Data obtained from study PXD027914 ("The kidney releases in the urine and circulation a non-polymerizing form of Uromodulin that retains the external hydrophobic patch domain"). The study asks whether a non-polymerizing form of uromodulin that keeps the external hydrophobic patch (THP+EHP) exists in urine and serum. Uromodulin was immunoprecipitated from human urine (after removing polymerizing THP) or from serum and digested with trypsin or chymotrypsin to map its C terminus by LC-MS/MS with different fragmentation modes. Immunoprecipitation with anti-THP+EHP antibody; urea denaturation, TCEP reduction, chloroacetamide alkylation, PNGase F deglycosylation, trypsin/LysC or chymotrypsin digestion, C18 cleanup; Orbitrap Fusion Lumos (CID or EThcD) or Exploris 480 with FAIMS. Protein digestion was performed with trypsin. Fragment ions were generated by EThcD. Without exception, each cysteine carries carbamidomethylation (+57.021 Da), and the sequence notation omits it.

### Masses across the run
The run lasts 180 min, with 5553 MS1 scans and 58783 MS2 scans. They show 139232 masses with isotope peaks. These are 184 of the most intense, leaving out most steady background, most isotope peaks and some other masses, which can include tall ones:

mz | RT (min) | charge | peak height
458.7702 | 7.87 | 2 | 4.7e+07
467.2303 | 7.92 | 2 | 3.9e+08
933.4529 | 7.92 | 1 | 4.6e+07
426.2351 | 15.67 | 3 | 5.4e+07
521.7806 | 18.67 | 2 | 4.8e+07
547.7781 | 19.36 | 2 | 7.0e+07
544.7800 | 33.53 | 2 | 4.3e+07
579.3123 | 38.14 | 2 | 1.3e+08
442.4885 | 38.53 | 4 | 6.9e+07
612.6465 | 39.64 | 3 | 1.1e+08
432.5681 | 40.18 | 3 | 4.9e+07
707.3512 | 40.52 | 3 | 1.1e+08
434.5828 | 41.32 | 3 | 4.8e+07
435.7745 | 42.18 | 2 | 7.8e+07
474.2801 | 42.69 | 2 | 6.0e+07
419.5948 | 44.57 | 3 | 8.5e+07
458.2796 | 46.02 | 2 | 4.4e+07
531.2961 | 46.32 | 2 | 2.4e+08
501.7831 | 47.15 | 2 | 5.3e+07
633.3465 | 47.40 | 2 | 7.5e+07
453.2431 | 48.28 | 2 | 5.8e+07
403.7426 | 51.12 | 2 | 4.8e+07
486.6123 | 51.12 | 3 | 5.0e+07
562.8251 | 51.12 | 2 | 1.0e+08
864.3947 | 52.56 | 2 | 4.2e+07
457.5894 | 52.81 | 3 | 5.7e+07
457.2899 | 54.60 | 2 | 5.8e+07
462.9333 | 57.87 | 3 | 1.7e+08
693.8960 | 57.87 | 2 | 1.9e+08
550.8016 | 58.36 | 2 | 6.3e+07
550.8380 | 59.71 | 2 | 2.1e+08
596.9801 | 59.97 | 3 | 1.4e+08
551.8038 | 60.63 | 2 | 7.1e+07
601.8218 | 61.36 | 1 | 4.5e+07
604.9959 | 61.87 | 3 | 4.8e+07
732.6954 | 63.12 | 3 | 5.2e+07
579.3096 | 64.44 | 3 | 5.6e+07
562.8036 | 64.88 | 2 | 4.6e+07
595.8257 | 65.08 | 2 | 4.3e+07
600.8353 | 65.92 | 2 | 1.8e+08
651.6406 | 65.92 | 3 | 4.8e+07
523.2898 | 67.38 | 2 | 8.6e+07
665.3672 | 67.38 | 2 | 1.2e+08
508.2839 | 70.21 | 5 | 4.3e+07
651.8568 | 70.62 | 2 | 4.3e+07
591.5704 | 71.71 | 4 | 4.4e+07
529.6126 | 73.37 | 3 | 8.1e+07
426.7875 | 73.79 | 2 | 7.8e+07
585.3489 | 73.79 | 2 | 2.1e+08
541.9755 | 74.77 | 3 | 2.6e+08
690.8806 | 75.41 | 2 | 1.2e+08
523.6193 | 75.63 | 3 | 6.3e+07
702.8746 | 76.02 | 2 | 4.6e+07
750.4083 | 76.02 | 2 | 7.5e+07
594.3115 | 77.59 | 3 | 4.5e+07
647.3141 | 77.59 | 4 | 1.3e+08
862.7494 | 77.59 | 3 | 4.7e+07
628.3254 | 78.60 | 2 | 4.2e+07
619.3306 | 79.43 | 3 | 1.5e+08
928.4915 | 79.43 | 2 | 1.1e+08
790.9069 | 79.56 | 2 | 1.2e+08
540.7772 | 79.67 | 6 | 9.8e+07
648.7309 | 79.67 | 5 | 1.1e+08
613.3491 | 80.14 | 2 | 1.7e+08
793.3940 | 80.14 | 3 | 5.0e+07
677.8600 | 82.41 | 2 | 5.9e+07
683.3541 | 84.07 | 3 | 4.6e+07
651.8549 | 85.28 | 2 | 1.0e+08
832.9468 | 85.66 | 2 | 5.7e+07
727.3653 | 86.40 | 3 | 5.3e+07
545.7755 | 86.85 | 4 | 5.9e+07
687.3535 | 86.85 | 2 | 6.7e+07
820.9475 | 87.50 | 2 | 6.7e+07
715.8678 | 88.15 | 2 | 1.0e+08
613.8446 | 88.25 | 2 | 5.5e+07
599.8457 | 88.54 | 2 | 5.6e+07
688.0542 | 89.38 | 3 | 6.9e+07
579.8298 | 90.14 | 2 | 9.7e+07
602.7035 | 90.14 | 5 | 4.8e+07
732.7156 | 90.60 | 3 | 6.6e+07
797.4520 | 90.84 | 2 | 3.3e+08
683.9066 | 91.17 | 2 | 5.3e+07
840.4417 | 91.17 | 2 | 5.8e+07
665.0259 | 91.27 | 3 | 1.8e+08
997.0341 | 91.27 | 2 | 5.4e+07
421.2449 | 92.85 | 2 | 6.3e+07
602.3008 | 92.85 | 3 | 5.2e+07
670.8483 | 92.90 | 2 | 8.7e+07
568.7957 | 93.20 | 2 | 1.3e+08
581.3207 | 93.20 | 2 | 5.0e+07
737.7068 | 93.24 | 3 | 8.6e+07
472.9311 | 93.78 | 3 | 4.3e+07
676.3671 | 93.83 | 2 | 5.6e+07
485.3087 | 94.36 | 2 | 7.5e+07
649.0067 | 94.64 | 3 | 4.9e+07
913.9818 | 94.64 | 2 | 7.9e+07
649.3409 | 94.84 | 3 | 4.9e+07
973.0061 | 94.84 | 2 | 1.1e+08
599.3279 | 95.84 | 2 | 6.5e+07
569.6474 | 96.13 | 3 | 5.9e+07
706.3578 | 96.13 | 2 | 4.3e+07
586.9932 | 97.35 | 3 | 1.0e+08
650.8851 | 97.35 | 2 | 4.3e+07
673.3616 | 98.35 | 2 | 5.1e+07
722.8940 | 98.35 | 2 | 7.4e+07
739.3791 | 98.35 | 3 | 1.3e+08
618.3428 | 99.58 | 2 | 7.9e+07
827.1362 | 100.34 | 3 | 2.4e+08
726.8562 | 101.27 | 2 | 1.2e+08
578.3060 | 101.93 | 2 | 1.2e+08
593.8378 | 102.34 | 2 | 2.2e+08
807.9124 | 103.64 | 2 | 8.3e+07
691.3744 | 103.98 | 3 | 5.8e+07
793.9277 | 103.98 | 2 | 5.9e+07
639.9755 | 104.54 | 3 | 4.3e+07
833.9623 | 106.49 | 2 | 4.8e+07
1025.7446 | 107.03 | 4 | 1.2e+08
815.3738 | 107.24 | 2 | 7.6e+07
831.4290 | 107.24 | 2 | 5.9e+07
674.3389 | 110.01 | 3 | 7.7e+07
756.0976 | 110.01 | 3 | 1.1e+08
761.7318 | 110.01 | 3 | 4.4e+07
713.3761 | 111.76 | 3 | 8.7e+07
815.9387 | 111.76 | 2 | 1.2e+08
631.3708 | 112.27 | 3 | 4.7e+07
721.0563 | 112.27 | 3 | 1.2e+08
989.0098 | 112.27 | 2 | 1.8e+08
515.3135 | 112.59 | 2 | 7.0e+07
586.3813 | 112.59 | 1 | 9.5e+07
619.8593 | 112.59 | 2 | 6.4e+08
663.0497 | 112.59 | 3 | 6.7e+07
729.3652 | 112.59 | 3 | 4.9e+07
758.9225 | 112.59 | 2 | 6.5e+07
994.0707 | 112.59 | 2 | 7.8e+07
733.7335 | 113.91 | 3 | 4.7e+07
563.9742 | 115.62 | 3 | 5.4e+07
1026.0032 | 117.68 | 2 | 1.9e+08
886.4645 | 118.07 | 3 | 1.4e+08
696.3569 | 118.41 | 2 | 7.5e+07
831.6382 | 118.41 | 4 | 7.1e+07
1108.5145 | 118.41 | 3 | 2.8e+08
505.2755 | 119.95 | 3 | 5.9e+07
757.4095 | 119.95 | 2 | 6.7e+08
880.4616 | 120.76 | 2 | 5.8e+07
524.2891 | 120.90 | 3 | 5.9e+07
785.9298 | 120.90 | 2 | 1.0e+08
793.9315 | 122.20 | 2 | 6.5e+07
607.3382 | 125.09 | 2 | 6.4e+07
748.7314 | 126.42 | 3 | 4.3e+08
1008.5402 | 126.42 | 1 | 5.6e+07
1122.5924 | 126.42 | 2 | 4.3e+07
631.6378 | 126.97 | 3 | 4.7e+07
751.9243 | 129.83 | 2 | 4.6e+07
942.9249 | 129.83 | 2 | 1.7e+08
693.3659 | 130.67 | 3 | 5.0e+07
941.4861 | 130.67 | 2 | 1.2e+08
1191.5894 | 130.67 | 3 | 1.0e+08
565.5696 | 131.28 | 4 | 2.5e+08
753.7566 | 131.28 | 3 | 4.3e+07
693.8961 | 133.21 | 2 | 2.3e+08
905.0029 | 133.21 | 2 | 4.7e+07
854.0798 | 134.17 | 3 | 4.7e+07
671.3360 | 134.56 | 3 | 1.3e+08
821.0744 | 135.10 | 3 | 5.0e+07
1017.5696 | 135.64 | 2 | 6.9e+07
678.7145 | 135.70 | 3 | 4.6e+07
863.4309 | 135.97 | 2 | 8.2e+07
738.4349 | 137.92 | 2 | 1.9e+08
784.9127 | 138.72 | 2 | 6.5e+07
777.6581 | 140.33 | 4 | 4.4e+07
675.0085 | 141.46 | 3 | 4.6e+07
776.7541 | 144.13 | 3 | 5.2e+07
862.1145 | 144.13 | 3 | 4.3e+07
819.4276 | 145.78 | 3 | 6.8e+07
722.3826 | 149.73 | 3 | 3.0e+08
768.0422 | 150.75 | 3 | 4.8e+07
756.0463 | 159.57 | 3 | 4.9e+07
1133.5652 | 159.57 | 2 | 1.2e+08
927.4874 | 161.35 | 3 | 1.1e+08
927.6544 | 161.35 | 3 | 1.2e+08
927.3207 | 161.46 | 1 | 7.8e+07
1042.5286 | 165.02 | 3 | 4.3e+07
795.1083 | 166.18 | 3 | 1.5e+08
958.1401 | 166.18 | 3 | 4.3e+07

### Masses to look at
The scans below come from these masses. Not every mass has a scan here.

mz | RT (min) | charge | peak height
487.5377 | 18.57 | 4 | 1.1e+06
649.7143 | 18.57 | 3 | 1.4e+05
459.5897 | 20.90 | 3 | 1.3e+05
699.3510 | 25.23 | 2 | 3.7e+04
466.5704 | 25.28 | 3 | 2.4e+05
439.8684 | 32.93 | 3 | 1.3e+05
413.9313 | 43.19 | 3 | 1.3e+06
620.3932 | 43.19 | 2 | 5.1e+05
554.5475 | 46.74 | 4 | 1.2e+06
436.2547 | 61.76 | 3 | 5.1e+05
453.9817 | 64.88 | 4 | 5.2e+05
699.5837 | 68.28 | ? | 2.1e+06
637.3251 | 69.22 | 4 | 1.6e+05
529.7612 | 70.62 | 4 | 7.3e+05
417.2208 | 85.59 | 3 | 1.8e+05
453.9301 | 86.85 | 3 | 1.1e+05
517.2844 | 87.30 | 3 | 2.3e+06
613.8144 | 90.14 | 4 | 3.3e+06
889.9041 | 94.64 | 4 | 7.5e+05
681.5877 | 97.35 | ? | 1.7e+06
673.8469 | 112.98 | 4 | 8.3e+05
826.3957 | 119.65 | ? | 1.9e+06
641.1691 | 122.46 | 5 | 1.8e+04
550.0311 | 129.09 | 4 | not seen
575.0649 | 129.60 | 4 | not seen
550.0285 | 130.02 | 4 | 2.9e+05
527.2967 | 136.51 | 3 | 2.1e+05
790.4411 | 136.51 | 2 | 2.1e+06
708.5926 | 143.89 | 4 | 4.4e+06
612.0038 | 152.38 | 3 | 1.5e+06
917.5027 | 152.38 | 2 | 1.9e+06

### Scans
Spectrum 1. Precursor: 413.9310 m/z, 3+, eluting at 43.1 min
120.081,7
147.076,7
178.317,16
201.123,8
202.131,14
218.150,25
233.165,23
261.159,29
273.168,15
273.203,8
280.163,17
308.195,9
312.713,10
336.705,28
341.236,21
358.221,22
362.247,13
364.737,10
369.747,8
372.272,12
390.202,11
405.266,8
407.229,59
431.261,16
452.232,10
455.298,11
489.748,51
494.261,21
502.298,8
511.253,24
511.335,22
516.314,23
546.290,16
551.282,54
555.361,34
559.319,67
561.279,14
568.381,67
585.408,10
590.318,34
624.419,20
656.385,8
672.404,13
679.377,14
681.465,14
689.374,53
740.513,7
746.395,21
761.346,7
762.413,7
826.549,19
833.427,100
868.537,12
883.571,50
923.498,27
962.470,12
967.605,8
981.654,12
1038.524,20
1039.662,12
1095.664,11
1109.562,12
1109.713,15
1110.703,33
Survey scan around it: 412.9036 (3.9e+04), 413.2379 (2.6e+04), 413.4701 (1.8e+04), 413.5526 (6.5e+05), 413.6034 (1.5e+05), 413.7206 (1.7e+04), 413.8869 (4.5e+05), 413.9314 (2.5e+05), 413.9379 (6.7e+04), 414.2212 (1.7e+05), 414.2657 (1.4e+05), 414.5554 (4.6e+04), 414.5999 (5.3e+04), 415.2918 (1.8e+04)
Interpreted peaks: y2-NH3 = 201.12, z2 = 202.13, y2 = 218.15, y7++ = 280.16, y8++ = 336.71, b6++ = 341.24, z4 = 358.22, b7++ = 369.75, b8++ = 405.27, y5 = 431.26, b4 = 455.30, y6 = 502.30, y7 = 559.32, b5 = 568.38, c5 = 585.41, z8 = 656.39, y8 = 672.40, b6 = 681.47, c8 = 826.55, c9 = 883.57, c11 = 1039.66, z12 = 1095.66, c12 = 1110.70
Top hit: KNVLIIGAGGVAK
Estimated confidence: 99%
Alternatives: none in contention

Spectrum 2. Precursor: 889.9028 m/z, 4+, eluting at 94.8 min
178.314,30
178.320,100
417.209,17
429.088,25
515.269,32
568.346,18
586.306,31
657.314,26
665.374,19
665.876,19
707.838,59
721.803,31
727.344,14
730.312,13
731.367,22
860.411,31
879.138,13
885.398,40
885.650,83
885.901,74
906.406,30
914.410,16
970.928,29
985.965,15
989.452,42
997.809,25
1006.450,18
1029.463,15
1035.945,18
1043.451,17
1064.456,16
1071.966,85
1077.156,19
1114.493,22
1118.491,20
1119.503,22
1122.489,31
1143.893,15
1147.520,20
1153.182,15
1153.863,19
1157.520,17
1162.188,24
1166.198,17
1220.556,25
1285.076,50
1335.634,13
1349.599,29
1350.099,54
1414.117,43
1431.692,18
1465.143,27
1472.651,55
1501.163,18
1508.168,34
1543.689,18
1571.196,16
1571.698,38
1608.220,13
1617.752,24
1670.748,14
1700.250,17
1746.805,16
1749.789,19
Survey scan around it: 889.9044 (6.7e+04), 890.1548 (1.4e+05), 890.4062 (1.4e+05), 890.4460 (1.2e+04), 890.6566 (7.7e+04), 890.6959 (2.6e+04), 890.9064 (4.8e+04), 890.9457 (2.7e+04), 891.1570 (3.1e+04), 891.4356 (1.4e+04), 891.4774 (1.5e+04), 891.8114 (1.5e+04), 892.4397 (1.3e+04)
Interpreted peaks: c4 = 417.21, z13++ = 721.80, c8 = 731.37, c9 = 860.41, prec-H2O++++ = 885.40, prec-NH3++++ = 885.65, prec-NH3++++ iso1 = 885.90, z16++ = 906.41, y16++ = 914.41, z17++ = 970.93, c10 = 989.45, y9 = 1029.46, y18++ = 1043.45, y19++ = 1071.97, c11 = 1118.49, y31+++ = 1119.50, y20++ = 1122.49, y10 = 1157.52, z22++ = 1220.56, z23++ = 1285.08, z24++ = 1349.60, z24++ iso1 = 1350.10, z25++ = 1414.12, c14 = 1431.69, y26++ = 1472.65, y27++ = 1508.17, y28++ = 1543.69, z29++ = 1571.20, z29++ iso1 = 1571.70, c16 = 1617.75, z31++ = 1670.75, c32++ = 1700.25, c17 = 1746.81
Top hit: AEQAAAATEEEVLTGEEQLQEDGQDNAEGDRPR
Estimated confidence: 99%
Alternatives: none in contention

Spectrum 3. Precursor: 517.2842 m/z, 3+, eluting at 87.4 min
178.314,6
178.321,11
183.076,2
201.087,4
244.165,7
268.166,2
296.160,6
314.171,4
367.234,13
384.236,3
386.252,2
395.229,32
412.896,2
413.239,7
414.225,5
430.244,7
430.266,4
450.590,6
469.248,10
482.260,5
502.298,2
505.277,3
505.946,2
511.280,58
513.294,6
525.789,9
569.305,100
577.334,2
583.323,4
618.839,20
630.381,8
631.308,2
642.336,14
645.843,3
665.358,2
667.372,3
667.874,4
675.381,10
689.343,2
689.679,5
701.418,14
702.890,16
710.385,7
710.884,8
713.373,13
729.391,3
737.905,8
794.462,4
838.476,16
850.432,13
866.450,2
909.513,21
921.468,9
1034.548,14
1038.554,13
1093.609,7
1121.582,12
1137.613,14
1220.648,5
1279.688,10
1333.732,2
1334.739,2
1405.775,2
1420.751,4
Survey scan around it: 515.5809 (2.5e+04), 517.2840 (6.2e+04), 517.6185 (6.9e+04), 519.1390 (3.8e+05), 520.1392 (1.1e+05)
Interpreted peaks: b2-H2O = 183.08, b2 = 201.09, y2 = 244.17, b3-H2O = 296.16, b3 = 314.17, b4-H2O = 395.23, y11+++ = 412.90, b4 = 413.24, z3 = 414.23, y3 = 430.24, c4 = 430.27, y12+++ = 450.59, y8++ = 469.25, b5-H2O = 482.26, prec-H2O+++ = 511.28, z4 = 513.29, y9++ = 525.79, y10++ = 569.31, y11++ = 618.84, c6 = 630.38, z5 = 642.34, z12++ = 667.37, z12++ iso1 = 667.87, y12++ = 675.38, c7 = 701.42, z13++ = 702.89, c13++ = 710.88, z6 = 713.37, y6 = 729.39, c8 = 838.48, z7 = 850.43, y7 = 866.45, c9 = 909.51, z8 = 921.47, z9 = 1034.55, c10 = 1038.55, z10 = 1121.58, y10 = 1137.61, z11 = 1220.65, z12 = 1333.73, z12+H = 1334.74, z13+H = 1405.78, c13 = 1420.75
Top hit: EALVSLAHAEVWPK
Estimated confidence: 99%
Alternatives: none in contention

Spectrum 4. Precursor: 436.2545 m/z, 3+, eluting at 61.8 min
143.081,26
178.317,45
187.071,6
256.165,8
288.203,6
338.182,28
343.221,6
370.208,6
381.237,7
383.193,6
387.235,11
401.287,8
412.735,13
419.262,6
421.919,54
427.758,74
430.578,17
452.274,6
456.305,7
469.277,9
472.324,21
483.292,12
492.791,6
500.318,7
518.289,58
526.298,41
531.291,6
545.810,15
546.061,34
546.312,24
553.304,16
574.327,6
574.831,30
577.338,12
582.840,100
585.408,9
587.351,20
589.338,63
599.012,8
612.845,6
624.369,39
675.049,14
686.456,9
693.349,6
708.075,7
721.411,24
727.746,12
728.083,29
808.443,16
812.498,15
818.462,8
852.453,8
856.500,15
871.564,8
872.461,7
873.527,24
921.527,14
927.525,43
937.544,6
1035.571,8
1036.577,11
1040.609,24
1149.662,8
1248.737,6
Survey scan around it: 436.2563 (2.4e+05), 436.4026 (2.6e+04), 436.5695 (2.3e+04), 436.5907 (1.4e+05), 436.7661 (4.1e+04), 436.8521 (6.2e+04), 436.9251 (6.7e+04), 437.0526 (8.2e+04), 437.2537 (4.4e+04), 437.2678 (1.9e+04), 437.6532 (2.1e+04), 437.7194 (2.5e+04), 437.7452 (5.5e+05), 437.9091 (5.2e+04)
Interpreted peaks: y2 = 288.20, z3 = 343.22, b4 = 370.21, c4 = 387.24, y8++ = 412.74, prec-NH3+++ = 430.58, y9++ = 469.28, b5 = 483.29, c5 = 500.32, z8 = 808.44, z9 = 921.53, y9 = 937.54, c11-H = 1035.57, c11 = 1036.58, c12 = 1149.66
Top hit: QVAALPDPVGAIR
Estimated confidence: 85%
Alternatives: another sequence or form, probability 15%
Probable second peptide in the scan: ADTLALLR [z=2] - b2 = 187.07, y3 = 401.29, y4 = 472.32, y5 = 585.41, y6 = 686.46

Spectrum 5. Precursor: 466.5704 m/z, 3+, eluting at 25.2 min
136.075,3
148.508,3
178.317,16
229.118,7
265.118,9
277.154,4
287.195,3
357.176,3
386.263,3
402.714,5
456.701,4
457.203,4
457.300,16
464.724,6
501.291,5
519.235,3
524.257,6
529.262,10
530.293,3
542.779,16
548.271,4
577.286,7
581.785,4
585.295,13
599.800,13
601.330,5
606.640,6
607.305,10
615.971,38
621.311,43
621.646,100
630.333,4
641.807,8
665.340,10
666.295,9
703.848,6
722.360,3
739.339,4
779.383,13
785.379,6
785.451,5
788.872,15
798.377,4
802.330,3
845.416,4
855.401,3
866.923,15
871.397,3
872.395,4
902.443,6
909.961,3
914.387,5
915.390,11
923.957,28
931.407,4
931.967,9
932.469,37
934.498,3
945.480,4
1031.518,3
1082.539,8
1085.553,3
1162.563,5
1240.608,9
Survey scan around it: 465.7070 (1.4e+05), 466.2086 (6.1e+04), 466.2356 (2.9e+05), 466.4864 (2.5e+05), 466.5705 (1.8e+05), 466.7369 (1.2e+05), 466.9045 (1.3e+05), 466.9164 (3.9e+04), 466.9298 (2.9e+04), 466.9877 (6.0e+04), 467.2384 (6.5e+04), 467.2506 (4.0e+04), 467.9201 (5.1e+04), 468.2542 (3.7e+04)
Interpreted peaks: b2 = 229.12, b3 = 357.18, y9++ = 464.72, b10-H2O++ = 524.26, z11++ = 577.29, y11++ = 585.30, c6 = 601.33, z12++ = 641.81, c8 = 785.45, z7 = 798.38, z8 = 855.40, c9 = 945.48, c10 = 1082.54, c12 = 1240.61
Top hit: VEQIGGIACHTGR
Estimated confidence: 90%
Alternatives: none in contention

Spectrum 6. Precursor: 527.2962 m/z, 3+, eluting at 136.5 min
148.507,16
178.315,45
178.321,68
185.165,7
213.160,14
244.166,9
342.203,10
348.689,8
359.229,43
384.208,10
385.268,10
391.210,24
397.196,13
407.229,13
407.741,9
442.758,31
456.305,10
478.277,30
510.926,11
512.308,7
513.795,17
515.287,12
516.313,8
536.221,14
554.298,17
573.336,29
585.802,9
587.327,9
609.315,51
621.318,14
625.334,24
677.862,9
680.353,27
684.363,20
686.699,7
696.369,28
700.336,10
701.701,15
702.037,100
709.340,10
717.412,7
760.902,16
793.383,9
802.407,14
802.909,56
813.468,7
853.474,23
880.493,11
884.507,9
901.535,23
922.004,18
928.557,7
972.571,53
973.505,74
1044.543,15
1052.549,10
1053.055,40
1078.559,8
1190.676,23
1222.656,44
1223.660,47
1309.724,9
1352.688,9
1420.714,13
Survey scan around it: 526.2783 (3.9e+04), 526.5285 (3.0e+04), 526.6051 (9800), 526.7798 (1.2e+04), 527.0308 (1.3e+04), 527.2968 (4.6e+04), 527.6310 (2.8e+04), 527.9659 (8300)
Interpreted peaks: a2 = 185.17, b2 = 213.16, y2 = 244.17, b3 = 342.20, y6++ = 348.69, c3 = 359.23, y7++ = 384.21, z3 = 391.21, y3 = 407.23, b5 = 512.31, y4 = 554.30, z5 = 609.32, y5 = 625.33, z6 = 680.35, y13++ = 684.36, y6 = 696.37, c7 = 717.41, b8 = 813.47, y8 = 880.49, b9 = 884.51, c9 = 901.54, c10 = 972.57, z10 = 1052.55, c12 = 1190.68, z12 = 1222.66, z12+H = 1223.66
Top hit: LVEGISTLAAAFYPK
Estimated confidence: 99%
Alternatives: none in contention

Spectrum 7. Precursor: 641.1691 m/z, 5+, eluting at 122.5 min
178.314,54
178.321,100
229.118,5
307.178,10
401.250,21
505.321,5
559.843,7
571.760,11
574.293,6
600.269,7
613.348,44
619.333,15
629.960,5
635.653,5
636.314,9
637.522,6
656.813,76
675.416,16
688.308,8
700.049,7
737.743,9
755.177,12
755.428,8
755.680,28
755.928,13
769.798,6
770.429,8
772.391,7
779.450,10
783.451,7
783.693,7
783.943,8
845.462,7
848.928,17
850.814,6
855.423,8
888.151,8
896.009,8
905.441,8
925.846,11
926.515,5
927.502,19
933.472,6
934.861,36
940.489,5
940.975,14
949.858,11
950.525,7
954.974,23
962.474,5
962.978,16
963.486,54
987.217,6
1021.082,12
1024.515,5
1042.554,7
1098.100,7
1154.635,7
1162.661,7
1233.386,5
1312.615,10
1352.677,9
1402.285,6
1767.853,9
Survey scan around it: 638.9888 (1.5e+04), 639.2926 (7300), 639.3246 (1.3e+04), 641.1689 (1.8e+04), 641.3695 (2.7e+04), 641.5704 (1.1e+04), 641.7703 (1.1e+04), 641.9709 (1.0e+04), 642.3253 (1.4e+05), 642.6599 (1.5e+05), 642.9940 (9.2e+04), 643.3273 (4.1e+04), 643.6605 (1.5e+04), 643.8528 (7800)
Interpreted peaks: c4 = 401.25, c12++ = 675.42, y18+++ = 700.05, y19+++ = 737.74, c22+++ = 845.46, c23+++ = 888.15, c16++ = 896.01, c24+++ = 925.85, y16-H2O++ = 926.52, z16++ = 927.50, z24+++ = 934.86, c26+++ = 987.22, c18++ = 1021.08, z19++ = 1098.10, z20++ = 1154.64, z10 = 1162.66
Top hit: ALAQRPQILLLDEPTNHLDIQHQLAILK
Estimated confidence: 90%
Alternatives: none in contention

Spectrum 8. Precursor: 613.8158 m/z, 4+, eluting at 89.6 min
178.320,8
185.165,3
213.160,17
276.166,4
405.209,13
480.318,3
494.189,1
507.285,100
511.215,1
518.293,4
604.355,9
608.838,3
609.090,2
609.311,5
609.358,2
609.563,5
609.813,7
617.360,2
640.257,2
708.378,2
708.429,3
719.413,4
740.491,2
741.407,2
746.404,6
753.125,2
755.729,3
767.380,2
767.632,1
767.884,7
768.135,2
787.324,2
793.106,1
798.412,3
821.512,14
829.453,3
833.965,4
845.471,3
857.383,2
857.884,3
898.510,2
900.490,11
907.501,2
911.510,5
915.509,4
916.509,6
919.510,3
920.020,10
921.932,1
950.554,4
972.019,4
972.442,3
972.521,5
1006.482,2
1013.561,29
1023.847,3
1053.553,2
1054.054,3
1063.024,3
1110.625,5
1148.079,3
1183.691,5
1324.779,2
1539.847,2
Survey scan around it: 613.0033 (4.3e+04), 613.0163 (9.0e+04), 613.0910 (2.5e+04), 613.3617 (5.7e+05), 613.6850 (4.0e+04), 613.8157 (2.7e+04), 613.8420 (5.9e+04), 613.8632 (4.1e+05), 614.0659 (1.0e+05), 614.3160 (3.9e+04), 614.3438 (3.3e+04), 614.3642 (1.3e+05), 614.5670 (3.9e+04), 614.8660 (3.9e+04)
Interpreted peaks: b5 = 494.19, c5 = 511.22, prec-H2O++++ = 609.31, prec-NH3++++ = 609.56, prec-NH3++++ iso1 = 609.81, c6 = 640.26, z7 = 740.49, z14++ = 741.41, c7 = 787.32, z16++ = 833.97, c16++ = 857.38, c16++ iso1 = 857.88, z17++ = 907.50, y17++ = 915.51, z18++ = 972.02, c9 = 972.44, z18++ iso1 = 972.52, c19++ = 1006.48, z19++ = 1053.55, z19++ iso1 = 1054.05, c20++ = 1063.02, c22++ = 1148.08
Top hit: DGSAYEFKGDPVVESDKIGIAVR
Estimated confidence: 90%
Alternatives: none in contention
Probable second peptide in the scan: VLPAVEVLETR [z=2] - b2 = 213.16, y2 = 276.17, y3 = 405.21, b5 = 480.32, y4 = 518.29, b6 = 609.36, y5 = 617.36, b7 = 708.43, y6 = 746.40, b8 = 821.51, y7 = 845.47, y8 = 916.51, b9 = 950.55, y9 = 1013.56

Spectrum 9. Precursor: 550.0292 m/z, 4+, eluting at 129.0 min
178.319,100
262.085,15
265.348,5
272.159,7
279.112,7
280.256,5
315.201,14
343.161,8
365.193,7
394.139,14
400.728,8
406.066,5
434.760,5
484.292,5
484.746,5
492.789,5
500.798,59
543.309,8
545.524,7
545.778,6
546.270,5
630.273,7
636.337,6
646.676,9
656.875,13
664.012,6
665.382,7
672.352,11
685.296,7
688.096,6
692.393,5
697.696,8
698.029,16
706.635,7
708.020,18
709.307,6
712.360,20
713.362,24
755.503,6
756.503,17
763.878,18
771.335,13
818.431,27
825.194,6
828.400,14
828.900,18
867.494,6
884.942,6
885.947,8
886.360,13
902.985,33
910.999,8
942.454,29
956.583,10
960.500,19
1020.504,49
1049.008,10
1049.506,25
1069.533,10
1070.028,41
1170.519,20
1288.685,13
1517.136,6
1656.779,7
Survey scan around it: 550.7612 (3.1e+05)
Interpreted peaks: b2 = 262.09, z4++ = 272.16, c2 = 279.11, z2 = 315.20, c3 = 394.14, z6++ = 400.73, z8++ = 492.79, y8++ = 500.80, z4 = 543.31, prec-H2O++++ = 545.52, prec-H2O++++ iso1 = 545.78, z11++ = 656.88, z5 = 672.35, c13++ = 763.88, c6 = 771.34, c14++ = 828.40, c14++ iso1 = 828.90, c15++ = 884.94, c7 = 886.36, z15++ = 902.99, y15++ = 911.00, c16++ = 942.45, z16++ = 960.50, c17++ = 1020.50
Top hit: TCDYITDTINALKELDRR
Estimated confidence: 99%
Alternatives: none in contention

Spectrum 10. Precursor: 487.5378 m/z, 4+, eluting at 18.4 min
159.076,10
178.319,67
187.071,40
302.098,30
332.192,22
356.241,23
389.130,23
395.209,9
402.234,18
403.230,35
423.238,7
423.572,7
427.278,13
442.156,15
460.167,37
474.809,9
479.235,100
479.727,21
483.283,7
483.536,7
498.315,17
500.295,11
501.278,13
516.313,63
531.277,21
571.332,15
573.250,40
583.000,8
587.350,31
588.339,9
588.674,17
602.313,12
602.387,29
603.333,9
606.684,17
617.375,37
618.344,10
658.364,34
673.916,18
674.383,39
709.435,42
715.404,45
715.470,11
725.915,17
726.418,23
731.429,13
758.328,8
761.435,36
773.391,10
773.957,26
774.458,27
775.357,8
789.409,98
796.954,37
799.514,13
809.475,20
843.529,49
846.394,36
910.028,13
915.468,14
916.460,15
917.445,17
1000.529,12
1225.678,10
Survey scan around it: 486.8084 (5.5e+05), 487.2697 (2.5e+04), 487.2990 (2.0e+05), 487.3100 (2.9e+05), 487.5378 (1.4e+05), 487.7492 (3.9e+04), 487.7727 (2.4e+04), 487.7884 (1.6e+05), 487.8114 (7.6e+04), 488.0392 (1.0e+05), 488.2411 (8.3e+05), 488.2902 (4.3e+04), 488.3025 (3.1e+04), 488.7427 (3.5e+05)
Interpreted peaks: z3 = 356.24, c4 = 402.23, z4 = 427.28, z9++ = 474.81, prec-NH3++++ = 483.28, prec-NH3++++ iso1 = 483.54, z5 = 498.32, c5 = 531.28, z17+++ = 583.00, y17+++ = 588.34, y17+++ iso1 = 588.67, c6 = 602.31, c18+++ = 606.68, z12++ = 617.38, z13++ = 673.92, z14++ = 709.44, c7 = 715.40, c14++ = 725.92, c14++ iso1 = 726.42, c15++ = 761.44, z15++ = 773.96, z15++ iso1 = 774.46, c16++ = 796.95, z16++ = 809.48, c10 = 1000.53, c12 = 1225.68
Top hit: LAEAEALTPSKPKPAAKPK
Estimated confidence: 99%
Alternatives: none in contention
Probable second peptide in the scan: DADSALANAK [z=2] - b2 = 187.07, b3 = 302.10, y3 = 332.19, b4 = 389.13, y4 = 403.23, b5 = 460.17, y5 = 516.31, b6 = 573.25, y6 = 587.35, y7 = 674.38, b8 = 758.33, y8 = 789.41

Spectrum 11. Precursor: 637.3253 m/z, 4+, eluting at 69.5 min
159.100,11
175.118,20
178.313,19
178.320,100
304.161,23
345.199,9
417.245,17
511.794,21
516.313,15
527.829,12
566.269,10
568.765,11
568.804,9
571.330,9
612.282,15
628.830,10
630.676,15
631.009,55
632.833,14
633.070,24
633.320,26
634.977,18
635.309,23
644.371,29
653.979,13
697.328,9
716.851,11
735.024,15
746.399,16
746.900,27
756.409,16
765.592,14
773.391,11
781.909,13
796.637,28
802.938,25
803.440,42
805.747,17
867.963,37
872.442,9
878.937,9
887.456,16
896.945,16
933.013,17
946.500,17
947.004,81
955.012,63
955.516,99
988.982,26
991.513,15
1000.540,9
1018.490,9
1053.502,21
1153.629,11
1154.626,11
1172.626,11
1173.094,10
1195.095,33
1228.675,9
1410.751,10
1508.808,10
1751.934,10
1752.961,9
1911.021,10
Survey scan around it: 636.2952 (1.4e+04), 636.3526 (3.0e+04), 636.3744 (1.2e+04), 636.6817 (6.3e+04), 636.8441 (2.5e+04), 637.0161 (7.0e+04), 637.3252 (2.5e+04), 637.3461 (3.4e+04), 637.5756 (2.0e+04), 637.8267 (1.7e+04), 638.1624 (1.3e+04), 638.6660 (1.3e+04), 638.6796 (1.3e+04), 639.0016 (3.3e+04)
Interpreted peaks: z1 = 159.10, y1 = 175.12, c5 = 566.27, c10++ = 568.77, z5 = 571.33, c11++ = 612.28, prec-NH3++++ = 633.07, prec-NH3++++ iso1 = 633.32, b17+++ = 634.98, b17+++ iso1 = 635.31, y6 = 644.37, b18+++ = 653.98, b13++ = 716.85, z7 = 756.41, b14++ = 773.39, c14++ = 781.91, z22+++ = 805.75, z8+H = 872.44, z16++ = 878.94, y8 = 887.46, c18++ = 988.98, z18++ = 991.51, c19++ = 1053.50, c22++ = 1195.10, y13-NH3 = 1410.75
Top hit: DQPHAKPNACSLLINDQGEIVAR
Estimated confidence: 99%
Alternatives: none in contention

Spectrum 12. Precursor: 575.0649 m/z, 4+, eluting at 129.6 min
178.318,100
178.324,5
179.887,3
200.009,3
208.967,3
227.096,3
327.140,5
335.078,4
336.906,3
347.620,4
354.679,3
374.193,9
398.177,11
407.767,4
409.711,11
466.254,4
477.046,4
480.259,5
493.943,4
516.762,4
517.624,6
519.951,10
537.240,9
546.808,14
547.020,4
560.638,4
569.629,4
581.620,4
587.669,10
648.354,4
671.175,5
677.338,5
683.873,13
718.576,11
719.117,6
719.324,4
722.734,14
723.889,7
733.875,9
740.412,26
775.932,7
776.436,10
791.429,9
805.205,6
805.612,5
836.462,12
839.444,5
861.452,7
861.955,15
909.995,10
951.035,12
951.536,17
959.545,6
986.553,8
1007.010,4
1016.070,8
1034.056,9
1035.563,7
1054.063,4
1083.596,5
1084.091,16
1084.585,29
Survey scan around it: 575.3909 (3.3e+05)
Interpreted peaks: c3 = 327.14, b8++ = 374.19, c4 = 398.18, b9++ = 409.71, b10++ = 466.25, z4 = 480.26, y13+++ = 493.94, y14+++ = 517.62, b16+++ = 519.95, b6 = 537.24, y16+++ = 587.67, y11++ = 648.35, y12++ = 683.87, z21+++ = 722.73, c15++ = 723.89, y14++ = 775.93, y14++ iso1 = 776.44, c17++ = 836.46, c18++ = 910.00, z18++ = 951.04, z18++ iso1 = 951.54, z19++ = 986.55, c20++ = 1034.06, z21++ = 1083.60, c21++ = 1084.59
Top hit: DHGAGVPLAIAEQIGKPFFTTK
Estimated confidence: 99%
Alternatives: none in contention

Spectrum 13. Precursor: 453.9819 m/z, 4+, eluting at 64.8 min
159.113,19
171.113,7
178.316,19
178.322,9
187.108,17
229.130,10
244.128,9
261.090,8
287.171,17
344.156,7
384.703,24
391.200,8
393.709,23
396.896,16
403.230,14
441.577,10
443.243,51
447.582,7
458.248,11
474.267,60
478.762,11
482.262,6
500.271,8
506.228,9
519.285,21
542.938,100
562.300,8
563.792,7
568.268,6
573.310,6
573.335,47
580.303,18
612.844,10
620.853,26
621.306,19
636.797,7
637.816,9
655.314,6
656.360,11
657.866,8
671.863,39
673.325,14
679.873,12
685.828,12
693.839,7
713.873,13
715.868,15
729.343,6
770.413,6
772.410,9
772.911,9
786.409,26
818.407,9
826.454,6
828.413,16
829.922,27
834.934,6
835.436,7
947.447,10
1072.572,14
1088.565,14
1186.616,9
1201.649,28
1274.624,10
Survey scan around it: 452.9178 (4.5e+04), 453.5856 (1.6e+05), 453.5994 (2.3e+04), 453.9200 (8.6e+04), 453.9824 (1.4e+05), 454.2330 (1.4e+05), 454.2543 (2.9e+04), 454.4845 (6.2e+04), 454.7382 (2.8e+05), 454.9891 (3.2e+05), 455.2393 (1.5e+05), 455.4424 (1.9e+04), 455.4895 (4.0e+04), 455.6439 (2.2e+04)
Interpreted peaks: a2 = 159.11, b2 = 187.11, c8++ = 482.26, y13+++ = 542.94, c9++ = 563.79, z9++ = 568.27, z5 = 573.31, c10++ = 621.31, z10++ = 636.80, c11++ = 685.83, c12++ = 729.34, c7 = 826.45, c14++ = 828.41
Top hit: SVPQLHFHYDESVVR
Estimated confidence: 99%
Alternatives: none in contention

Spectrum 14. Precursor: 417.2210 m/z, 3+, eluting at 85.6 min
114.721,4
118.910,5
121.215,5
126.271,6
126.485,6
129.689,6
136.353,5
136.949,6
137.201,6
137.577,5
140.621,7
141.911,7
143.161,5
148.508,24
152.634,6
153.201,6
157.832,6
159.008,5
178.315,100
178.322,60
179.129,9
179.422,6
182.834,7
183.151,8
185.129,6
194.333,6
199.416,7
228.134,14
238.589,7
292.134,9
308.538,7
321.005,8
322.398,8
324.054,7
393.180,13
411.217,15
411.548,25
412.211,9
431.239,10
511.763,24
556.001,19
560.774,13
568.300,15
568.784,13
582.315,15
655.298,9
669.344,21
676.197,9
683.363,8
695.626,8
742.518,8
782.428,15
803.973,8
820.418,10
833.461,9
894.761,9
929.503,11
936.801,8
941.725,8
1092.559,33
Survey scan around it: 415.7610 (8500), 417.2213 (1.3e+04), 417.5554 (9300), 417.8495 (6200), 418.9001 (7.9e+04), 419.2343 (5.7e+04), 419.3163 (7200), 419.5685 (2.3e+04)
Interpreted peaks: b2 = 228.13, prec-H2O+++ = 411.22, prec-NH3+++ = 411.55, c3 = 431.24, y7++ = 511.76, z8++ = 560.77, c4 = 568.30, y8++ = 568.78, z4 = 582.32, c5 = 669.34, z5 = 683.36, c6 = 782.43, z6 = 820.42, c7 = 929.50, c8 = 1092.56
Top hit: LNWHTLFYR
Estimated confidence: 99%
Alternatives: none in contention

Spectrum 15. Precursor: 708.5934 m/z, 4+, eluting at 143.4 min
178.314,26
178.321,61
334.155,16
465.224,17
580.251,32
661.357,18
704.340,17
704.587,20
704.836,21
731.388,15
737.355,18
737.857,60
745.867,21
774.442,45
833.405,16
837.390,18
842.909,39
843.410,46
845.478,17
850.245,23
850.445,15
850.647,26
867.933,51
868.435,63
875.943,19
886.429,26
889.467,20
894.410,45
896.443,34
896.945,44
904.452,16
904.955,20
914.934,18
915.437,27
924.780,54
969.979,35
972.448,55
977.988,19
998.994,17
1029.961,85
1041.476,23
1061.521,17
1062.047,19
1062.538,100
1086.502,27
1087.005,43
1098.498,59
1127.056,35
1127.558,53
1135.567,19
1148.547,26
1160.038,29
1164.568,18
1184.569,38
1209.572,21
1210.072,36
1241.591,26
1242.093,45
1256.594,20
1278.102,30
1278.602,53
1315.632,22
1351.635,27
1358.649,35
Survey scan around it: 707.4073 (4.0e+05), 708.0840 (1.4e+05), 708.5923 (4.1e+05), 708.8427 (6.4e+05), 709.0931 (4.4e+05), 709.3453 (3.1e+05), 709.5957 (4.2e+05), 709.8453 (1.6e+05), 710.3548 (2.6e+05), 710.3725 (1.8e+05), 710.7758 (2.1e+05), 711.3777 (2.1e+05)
Interpreted peaks: b2 = 334.16, c3 = 465.22, c4 = 580.25, z5 = 661.36, prec-NH3++++ = 704.34, prec-NH3++++ iso1 = 704.59, prec-NH3++++ iso2 = 704.84, y13-NH3++ = 737.36, z13++ = 737.86, y13++ = 745.87, z6 = 774.44, y22+++ = 833.41, c6 = 837.39, c14++ = 842.91, c14++ iso1 = 843.41, z15++ = 867.93, z15++ iso1 = 868.44, y15++ = 875.94, c15++ = 886.43, z7 = 889.47, c7 = 894.41, z16++ = 896.44, z16++ iso1 = 896.95, y16++ = 904.45, y16++ iso1 = 904.96, c16++ = 914.93, c16++ iso1 = 915.44, z17++ = 969.98, c17++ = 972.45, y17++ = 977.99, c18++ = 1029.96, c8 = 1041.48, z9 = 1061.52, z19++ = 1062.54, c19++ = 1086.50, c19++ iso1 = 1087.01, c9 = 1098.50, z20++ = 1127.06, z20++ iso1 = 1127.56, z10 = 1148.55, c20++ = 1160.04, y10 = 1164.57, z21++ = 1184.57, c21++ = 1209.57, c21++ iso1 = 1210.07, z22++ = 1241.59, z22++ iso1 = 1242.09, c22++ = 1278.10, c22++ iso1 = 1278.60, c23++ = 1351.64, c11 = 1358.65
Top hit: WFNDEKGFGFITPQSGDDLFVHFK
Estimated confidence: 99%
Alternatives: none in contention

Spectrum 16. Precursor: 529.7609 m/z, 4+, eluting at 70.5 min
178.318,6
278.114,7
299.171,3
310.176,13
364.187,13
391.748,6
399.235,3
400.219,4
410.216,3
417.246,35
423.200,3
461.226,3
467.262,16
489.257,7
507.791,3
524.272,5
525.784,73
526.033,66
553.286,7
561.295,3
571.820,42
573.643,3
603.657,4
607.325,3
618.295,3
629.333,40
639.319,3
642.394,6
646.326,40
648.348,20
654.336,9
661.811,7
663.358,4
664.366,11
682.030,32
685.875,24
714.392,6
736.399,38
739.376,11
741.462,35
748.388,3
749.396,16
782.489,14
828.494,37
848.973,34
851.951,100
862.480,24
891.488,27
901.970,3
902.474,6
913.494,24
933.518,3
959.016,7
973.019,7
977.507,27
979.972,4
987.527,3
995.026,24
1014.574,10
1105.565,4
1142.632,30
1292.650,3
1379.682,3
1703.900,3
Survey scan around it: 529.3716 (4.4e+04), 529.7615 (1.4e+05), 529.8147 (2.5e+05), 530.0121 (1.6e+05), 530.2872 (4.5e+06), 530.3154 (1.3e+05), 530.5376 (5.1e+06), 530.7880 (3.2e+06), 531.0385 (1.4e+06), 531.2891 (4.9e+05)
Interpreted peaks: z3+H = 417.25, y9-NH3++ = 553.29, y16+++ = 639.32, c17++ = 979.97, y9-NH3 = 1105.57
Top hit: AEEILDADHYGLEEVKER
Estimated confidence: 60%
Alternatives: another sequence or form, probability 40%

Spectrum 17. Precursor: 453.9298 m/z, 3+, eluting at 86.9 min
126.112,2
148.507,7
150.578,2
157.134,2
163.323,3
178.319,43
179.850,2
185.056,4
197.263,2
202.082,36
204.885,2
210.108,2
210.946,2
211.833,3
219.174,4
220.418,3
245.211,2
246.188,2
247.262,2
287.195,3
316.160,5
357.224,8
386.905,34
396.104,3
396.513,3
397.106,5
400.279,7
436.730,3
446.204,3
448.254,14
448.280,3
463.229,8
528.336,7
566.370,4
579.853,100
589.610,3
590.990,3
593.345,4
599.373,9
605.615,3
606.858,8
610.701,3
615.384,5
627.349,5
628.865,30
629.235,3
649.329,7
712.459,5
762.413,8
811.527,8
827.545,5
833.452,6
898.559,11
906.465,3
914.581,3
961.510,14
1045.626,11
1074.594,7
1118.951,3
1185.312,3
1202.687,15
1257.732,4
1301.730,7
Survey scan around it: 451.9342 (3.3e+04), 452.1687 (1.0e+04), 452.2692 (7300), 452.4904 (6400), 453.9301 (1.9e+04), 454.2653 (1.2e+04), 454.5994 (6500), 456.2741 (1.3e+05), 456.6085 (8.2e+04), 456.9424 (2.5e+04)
Interpreted peaks: b2-NH3 = 185.06, b2 = 202.08, z2 = 287.20, c3 = 316.16, y10+++ = 386.91, z3 = 400.28, b4 = 446.20, prec-NH3+++ = 448.25, c4 = 463.23, z4 = 528.34, y10++ = 579.85, z5 = 599.37, z11++ = 628.87, c6 = 649.33, z6 = 712.46, c7 = 762.41, z7 = 811.53, y7 = 827.55, c8 = 833.45, z8 = 898.56, y8 = 914.58, c9 = 961.51, z9 = 1045.63, c10 = 1074.59, c11 = 1202.69, z11+H = 1257.73
Top hit: SNPFSVLAQLKR
Estimated confidence: 99%
Alternatives: none in contention

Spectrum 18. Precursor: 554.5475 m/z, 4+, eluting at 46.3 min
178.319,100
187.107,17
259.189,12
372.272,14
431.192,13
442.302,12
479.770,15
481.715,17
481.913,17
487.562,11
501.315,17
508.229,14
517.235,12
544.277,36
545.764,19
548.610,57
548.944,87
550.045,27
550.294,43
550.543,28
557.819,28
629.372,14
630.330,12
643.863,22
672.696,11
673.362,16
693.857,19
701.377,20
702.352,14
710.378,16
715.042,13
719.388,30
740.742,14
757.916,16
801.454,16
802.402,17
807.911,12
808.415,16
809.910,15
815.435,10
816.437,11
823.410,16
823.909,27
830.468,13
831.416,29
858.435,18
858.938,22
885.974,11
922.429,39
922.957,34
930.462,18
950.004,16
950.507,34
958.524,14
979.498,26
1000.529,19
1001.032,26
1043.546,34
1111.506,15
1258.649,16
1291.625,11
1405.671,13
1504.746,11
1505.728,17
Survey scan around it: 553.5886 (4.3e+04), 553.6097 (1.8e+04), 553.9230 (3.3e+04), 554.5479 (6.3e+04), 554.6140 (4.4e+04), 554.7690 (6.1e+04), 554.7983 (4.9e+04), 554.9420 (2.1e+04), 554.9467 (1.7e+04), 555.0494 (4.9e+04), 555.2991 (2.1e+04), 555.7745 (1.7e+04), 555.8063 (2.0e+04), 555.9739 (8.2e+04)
Interpreted peaks: z2 = 259.19, z3 = 372.27, z8++ = 479.77, z4 = 501.32, prec-H2O++++ = 550.05, prec-NH3++++ = 550.29, prec-NH3++++ iso1 = 550.54, z9++ = 557.82, z11++ = 643.86, y17+++ = 672.70, c12++ = 693.86, z12++ = 701.38, c6 = 702.35, z13++ = 757.92, c14++ = 807.91, c14++ iso1 = 808.42, c7 = 815.44, z7 = 830.47, c15++ = 858.44, c15++ iso1 = 858.94, z15++ = 885.97, c16++ = 922.96, c8 = 930.46, z16++ = 950.00, z16++ iso1 = 950.51, z8 = 958.52, c17++ = 979.50, z17++ = 1000.53, z17++ iso1 = 1001.03, c18++ = 1043.55, c11 = 1258.65
Top hit: AQTQQQLDATRQDITELKK
Estimated confidence: 99%
Alternatives: none in contention

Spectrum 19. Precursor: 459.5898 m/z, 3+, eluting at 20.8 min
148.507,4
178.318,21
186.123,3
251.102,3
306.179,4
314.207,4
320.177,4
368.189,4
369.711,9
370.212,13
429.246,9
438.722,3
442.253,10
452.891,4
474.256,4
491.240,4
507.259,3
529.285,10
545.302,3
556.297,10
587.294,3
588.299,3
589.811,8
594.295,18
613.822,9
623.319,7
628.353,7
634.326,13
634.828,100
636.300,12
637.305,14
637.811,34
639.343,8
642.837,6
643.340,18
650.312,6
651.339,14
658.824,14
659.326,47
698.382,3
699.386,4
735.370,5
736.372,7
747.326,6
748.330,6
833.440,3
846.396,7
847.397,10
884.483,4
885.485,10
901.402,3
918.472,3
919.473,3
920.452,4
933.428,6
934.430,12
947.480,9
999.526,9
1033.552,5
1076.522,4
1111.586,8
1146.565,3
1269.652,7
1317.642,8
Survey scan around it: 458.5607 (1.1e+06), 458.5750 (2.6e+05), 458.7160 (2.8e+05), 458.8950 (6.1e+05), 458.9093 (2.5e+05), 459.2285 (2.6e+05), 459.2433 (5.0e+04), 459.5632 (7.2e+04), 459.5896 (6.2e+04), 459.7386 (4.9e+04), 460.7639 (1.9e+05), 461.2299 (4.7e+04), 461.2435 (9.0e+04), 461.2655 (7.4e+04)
Interpreted peaks: c4 = 474.26, y10++ = 589.81, y11++ = 639.34, z9 = 1033.55
Top hit: VVEESVHSHLLK
Estimated confidence: 60%
Alternatives: another sequence or form, probability 40%

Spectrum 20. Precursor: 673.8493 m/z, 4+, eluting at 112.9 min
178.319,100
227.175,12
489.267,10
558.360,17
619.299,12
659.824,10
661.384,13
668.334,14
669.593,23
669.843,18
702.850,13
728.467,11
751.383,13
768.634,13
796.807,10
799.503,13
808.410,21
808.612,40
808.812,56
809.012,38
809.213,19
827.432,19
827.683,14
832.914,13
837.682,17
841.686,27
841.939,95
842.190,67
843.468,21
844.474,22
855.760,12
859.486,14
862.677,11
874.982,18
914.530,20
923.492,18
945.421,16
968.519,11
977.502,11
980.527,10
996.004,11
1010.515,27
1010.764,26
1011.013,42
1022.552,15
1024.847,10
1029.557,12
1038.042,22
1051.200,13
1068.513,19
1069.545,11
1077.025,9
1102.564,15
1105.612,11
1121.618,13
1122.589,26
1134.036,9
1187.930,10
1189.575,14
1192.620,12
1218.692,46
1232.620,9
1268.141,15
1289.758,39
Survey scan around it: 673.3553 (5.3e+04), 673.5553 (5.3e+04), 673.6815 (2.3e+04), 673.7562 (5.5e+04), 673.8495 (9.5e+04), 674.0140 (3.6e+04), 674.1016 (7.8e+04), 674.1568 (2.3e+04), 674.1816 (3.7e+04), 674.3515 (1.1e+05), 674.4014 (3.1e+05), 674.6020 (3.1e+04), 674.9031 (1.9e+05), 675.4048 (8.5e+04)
Interpreted peaks: c5 = 558.36, z5 = 619.30, prec-NH3++++ = 669.59, prec-NH3++++ iso1 = 669.84, y12++ = 702.85, c7 = 728.47, z13++ = 751.38, c8 = 799.50, z14++ = 832.91, c16++ = 874.98, c9 = 914.53, b17++ = 923.49, z8 = 945.42, c18++ = 980.53, c10 = 1029.56, c19++ = 1038.04, z19++ = 1068.51, c20++ = 1102.56, z21++ = 1189.58, c11 = 1192.62, c22++ = 1232.62, c23++ = 1268.14
Top hit: IKGLELGADDYLAKPFNPDELM[Oxidation]AR
Estimated confidence: 99%
Alternatives: none in contention
Probable second peptide in the scan: ILVYSGLIDNLK [z=2] - b2 = 227.18, y4 = 489.27, y8 = 859.49, y9 = 1022.55, y10 = 1121.62

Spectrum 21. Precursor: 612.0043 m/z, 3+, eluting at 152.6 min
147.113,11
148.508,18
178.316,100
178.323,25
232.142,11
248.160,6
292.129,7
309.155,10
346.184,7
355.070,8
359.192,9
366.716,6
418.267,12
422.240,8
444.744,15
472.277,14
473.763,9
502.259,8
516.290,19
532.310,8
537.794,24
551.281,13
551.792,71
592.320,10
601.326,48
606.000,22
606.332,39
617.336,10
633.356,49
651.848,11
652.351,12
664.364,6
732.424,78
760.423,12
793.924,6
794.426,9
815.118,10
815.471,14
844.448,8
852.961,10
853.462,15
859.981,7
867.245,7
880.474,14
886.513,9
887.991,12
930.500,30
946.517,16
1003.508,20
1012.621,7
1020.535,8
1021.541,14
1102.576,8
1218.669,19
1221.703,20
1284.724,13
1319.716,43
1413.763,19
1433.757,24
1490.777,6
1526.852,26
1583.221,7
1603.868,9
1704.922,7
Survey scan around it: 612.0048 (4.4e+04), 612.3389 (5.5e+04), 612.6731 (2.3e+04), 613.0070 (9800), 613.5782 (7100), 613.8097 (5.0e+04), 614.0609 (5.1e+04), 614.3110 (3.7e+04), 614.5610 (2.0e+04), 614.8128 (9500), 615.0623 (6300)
Interpreted peaks: y1 = 147.11, z2 = 232.14, y2 = 248.16, b2 = 292.13, c2 = 309.16, y7++ = 366.72, y4 = 418.27, c3 = 422.24, y9++ = 473.76, z5 = 516.29, y5 = 532.31, y10++ = 537.79, c4 = 551.28, prec-H2O+++ = 606.00, prec-NH3+++ = 606.33, z6 = 617.34, y6 = 633.36, c5 = 664.36, y7 = 732.42, b6 = 760.42, z8 = 815.47, z9 = 930.50, y9 = 946.52, b8 = 1003.51, c8 = 1020.54, b9 = 1102.58, c10 = 1218.67, z12 = 1284.72, c11 = 1319.72, z13 = 1413.76, c12 = 1433.76, c13 = 1490.78, z14 = 1526.85, c14 = 1603.87, c15 = 1704.92
Top hit: QYLELLQDVVTNGLTK
Estimated confidence: 99%
Alternatives: none in contention

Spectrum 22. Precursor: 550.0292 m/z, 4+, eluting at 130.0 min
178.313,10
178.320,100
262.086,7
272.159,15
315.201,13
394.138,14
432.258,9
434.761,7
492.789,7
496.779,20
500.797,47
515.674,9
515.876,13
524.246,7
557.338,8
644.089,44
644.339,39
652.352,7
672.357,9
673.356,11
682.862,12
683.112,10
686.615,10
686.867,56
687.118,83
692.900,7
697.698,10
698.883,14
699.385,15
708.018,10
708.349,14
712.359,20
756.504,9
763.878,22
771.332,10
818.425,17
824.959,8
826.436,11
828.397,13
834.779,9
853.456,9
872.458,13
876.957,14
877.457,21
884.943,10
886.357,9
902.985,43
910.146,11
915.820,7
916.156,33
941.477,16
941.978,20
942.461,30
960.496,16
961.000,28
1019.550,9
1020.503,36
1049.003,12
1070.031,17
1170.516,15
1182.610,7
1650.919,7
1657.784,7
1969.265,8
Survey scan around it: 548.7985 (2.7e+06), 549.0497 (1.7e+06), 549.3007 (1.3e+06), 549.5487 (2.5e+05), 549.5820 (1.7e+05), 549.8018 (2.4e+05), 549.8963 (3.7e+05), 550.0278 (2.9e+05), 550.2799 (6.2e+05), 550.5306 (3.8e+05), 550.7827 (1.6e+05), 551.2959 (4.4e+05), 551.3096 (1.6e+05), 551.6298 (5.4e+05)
The same precursor as scan 9. Shared peaks include scan 9's c17++, y8++, z2, z4++, z5, z8++, z15++ and z16++.
Interpreted peaks: b2 = 262.09, z4++ = 272.16, z2 = 315.20, c3 = 394.14, z8++ = 492.79, y8++ = 500.80, z5 = 672.36, z5+H = 673.36, c13++ = 763.88, c6 = 771.33, c14++ = 828.40, c15++ = 884.94, c7 = 886.36, z15++ = 902.99, c16++ = 942.46, z16++ = 960.50, z16++ iso1 = 961.00, c17++ = 1020.50
Top hit: TCDYITDTINALKELDRR
Estimated confidence: 98%
Alternatives: none in contention

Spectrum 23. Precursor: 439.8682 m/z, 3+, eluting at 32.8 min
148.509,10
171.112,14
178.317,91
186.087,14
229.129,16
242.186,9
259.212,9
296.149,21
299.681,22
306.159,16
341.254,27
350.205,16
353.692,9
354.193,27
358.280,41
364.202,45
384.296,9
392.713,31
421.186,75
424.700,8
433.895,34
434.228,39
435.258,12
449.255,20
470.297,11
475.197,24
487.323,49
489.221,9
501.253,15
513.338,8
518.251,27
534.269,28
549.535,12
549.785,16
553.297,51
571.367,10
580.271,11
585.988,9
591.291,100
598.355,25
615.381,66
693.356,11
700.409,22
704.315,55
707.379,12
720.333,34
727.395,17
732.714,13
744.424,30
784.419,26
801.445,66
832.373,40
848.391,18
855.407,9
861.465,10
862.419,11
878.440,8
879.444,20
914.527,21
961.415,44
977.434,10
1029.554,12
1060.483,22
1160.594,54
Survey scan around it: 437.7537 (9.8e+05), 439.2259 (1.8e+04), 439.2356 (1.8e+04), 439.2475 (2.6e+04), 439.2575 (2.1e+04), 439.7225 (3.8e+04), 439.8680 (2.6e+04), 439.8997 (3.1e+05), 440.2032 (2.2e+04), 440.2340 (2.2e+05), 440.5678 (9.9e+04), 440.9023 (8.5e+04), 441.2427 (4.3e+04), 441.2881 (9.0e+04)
Interpreted peaks: c8 = 855.41
Top hit: SGEAHVAWDSMK
Estimated confidence: 45%
Alternatives: another sequence or form, probability 55%
Probable second peptide in the scan: KIVEQEGLDMR [z=3] - b2 = 242.19, y2 = 306.16, b3 = 341.25, y3 = 421.19, b4 = 470.30, y4 = 534.27, y5 = 591.29, b5 = 598.36, y6 = 720.33, b6 = 727.40, b7 = 784.42, y7 = 848.39, y8 = 977.43

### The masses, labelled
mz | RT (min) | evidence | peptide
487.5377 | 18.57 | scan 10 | LAEAEALTPSKPKPAAKPK
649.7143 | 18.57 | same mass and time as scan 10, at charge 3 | LAEAEALTPSKPKPAAKPK
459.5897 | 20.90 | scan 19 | VVEESVHSHLLK (uncertain)
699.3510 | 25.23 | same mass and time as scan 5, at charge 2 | VEQIGGIACHTGR
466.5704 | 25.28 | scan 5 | VEQIGGIACHTGR
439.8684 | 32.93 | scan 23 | SGEAHVAWDSMK (only a guess)
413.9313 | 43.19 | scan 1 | KNVLIIGAGGVAK
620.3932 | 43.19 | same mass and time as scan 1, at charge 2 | KNVLIIGAGGVAK
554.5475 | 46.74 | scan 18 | AQTQQQLDATRQDITELKK
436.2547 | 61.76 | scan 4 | QVAALPDPVGAIR
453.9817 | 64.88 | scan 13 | SVPQLHFHYDESVVR
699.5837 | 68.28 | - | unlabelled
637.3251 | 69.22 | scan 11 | DQPHAKPNACSLLINDQGEIVAR
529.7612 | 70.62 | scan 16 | AEEILDADHYGLEEVKER (uncertain)
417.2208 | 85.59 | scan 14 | LNWHTLFYR
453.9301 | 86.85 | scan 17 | SNPFSVLAQLKR
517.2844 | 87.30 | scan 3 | EALVSLAHAEVWPK
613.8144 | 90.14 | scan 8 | DGSAYEFKGDPVVESDKIGIAVR
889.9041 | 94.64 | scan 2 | AEQAAAATEEEVLTGEEQLQEDGQDNAEGDRPR
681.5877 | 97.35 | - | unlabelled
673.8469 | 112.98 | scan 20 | IKGLELGADDYLAKPFNPDELM[Oxidation]AR
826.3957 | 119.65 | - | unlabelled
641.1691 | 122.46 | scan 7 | ALAQRPQILLLDEPTNHLDIQHQLAILK
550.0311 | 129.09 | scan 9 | TCDYITDTINALKELDRR
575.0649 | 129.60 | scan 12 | DHGAGVPLAIAEQIGKPFFTTK
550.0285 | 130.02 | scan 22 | TCDYITDTINALKELDRR
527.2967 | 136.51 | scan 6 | LVEGISTLAAAFYPK
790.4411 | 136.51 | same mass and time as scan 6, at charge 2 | LVEGISTLAAAFYPK
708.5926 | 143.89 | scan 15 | WFNDEKGFGFITPQSGDDLFVHFK
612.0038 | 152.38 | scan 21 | QYLELLQDVVTNGLTK
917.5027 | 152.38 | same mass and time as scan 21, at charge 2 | QYLELLQDVVTNGLTK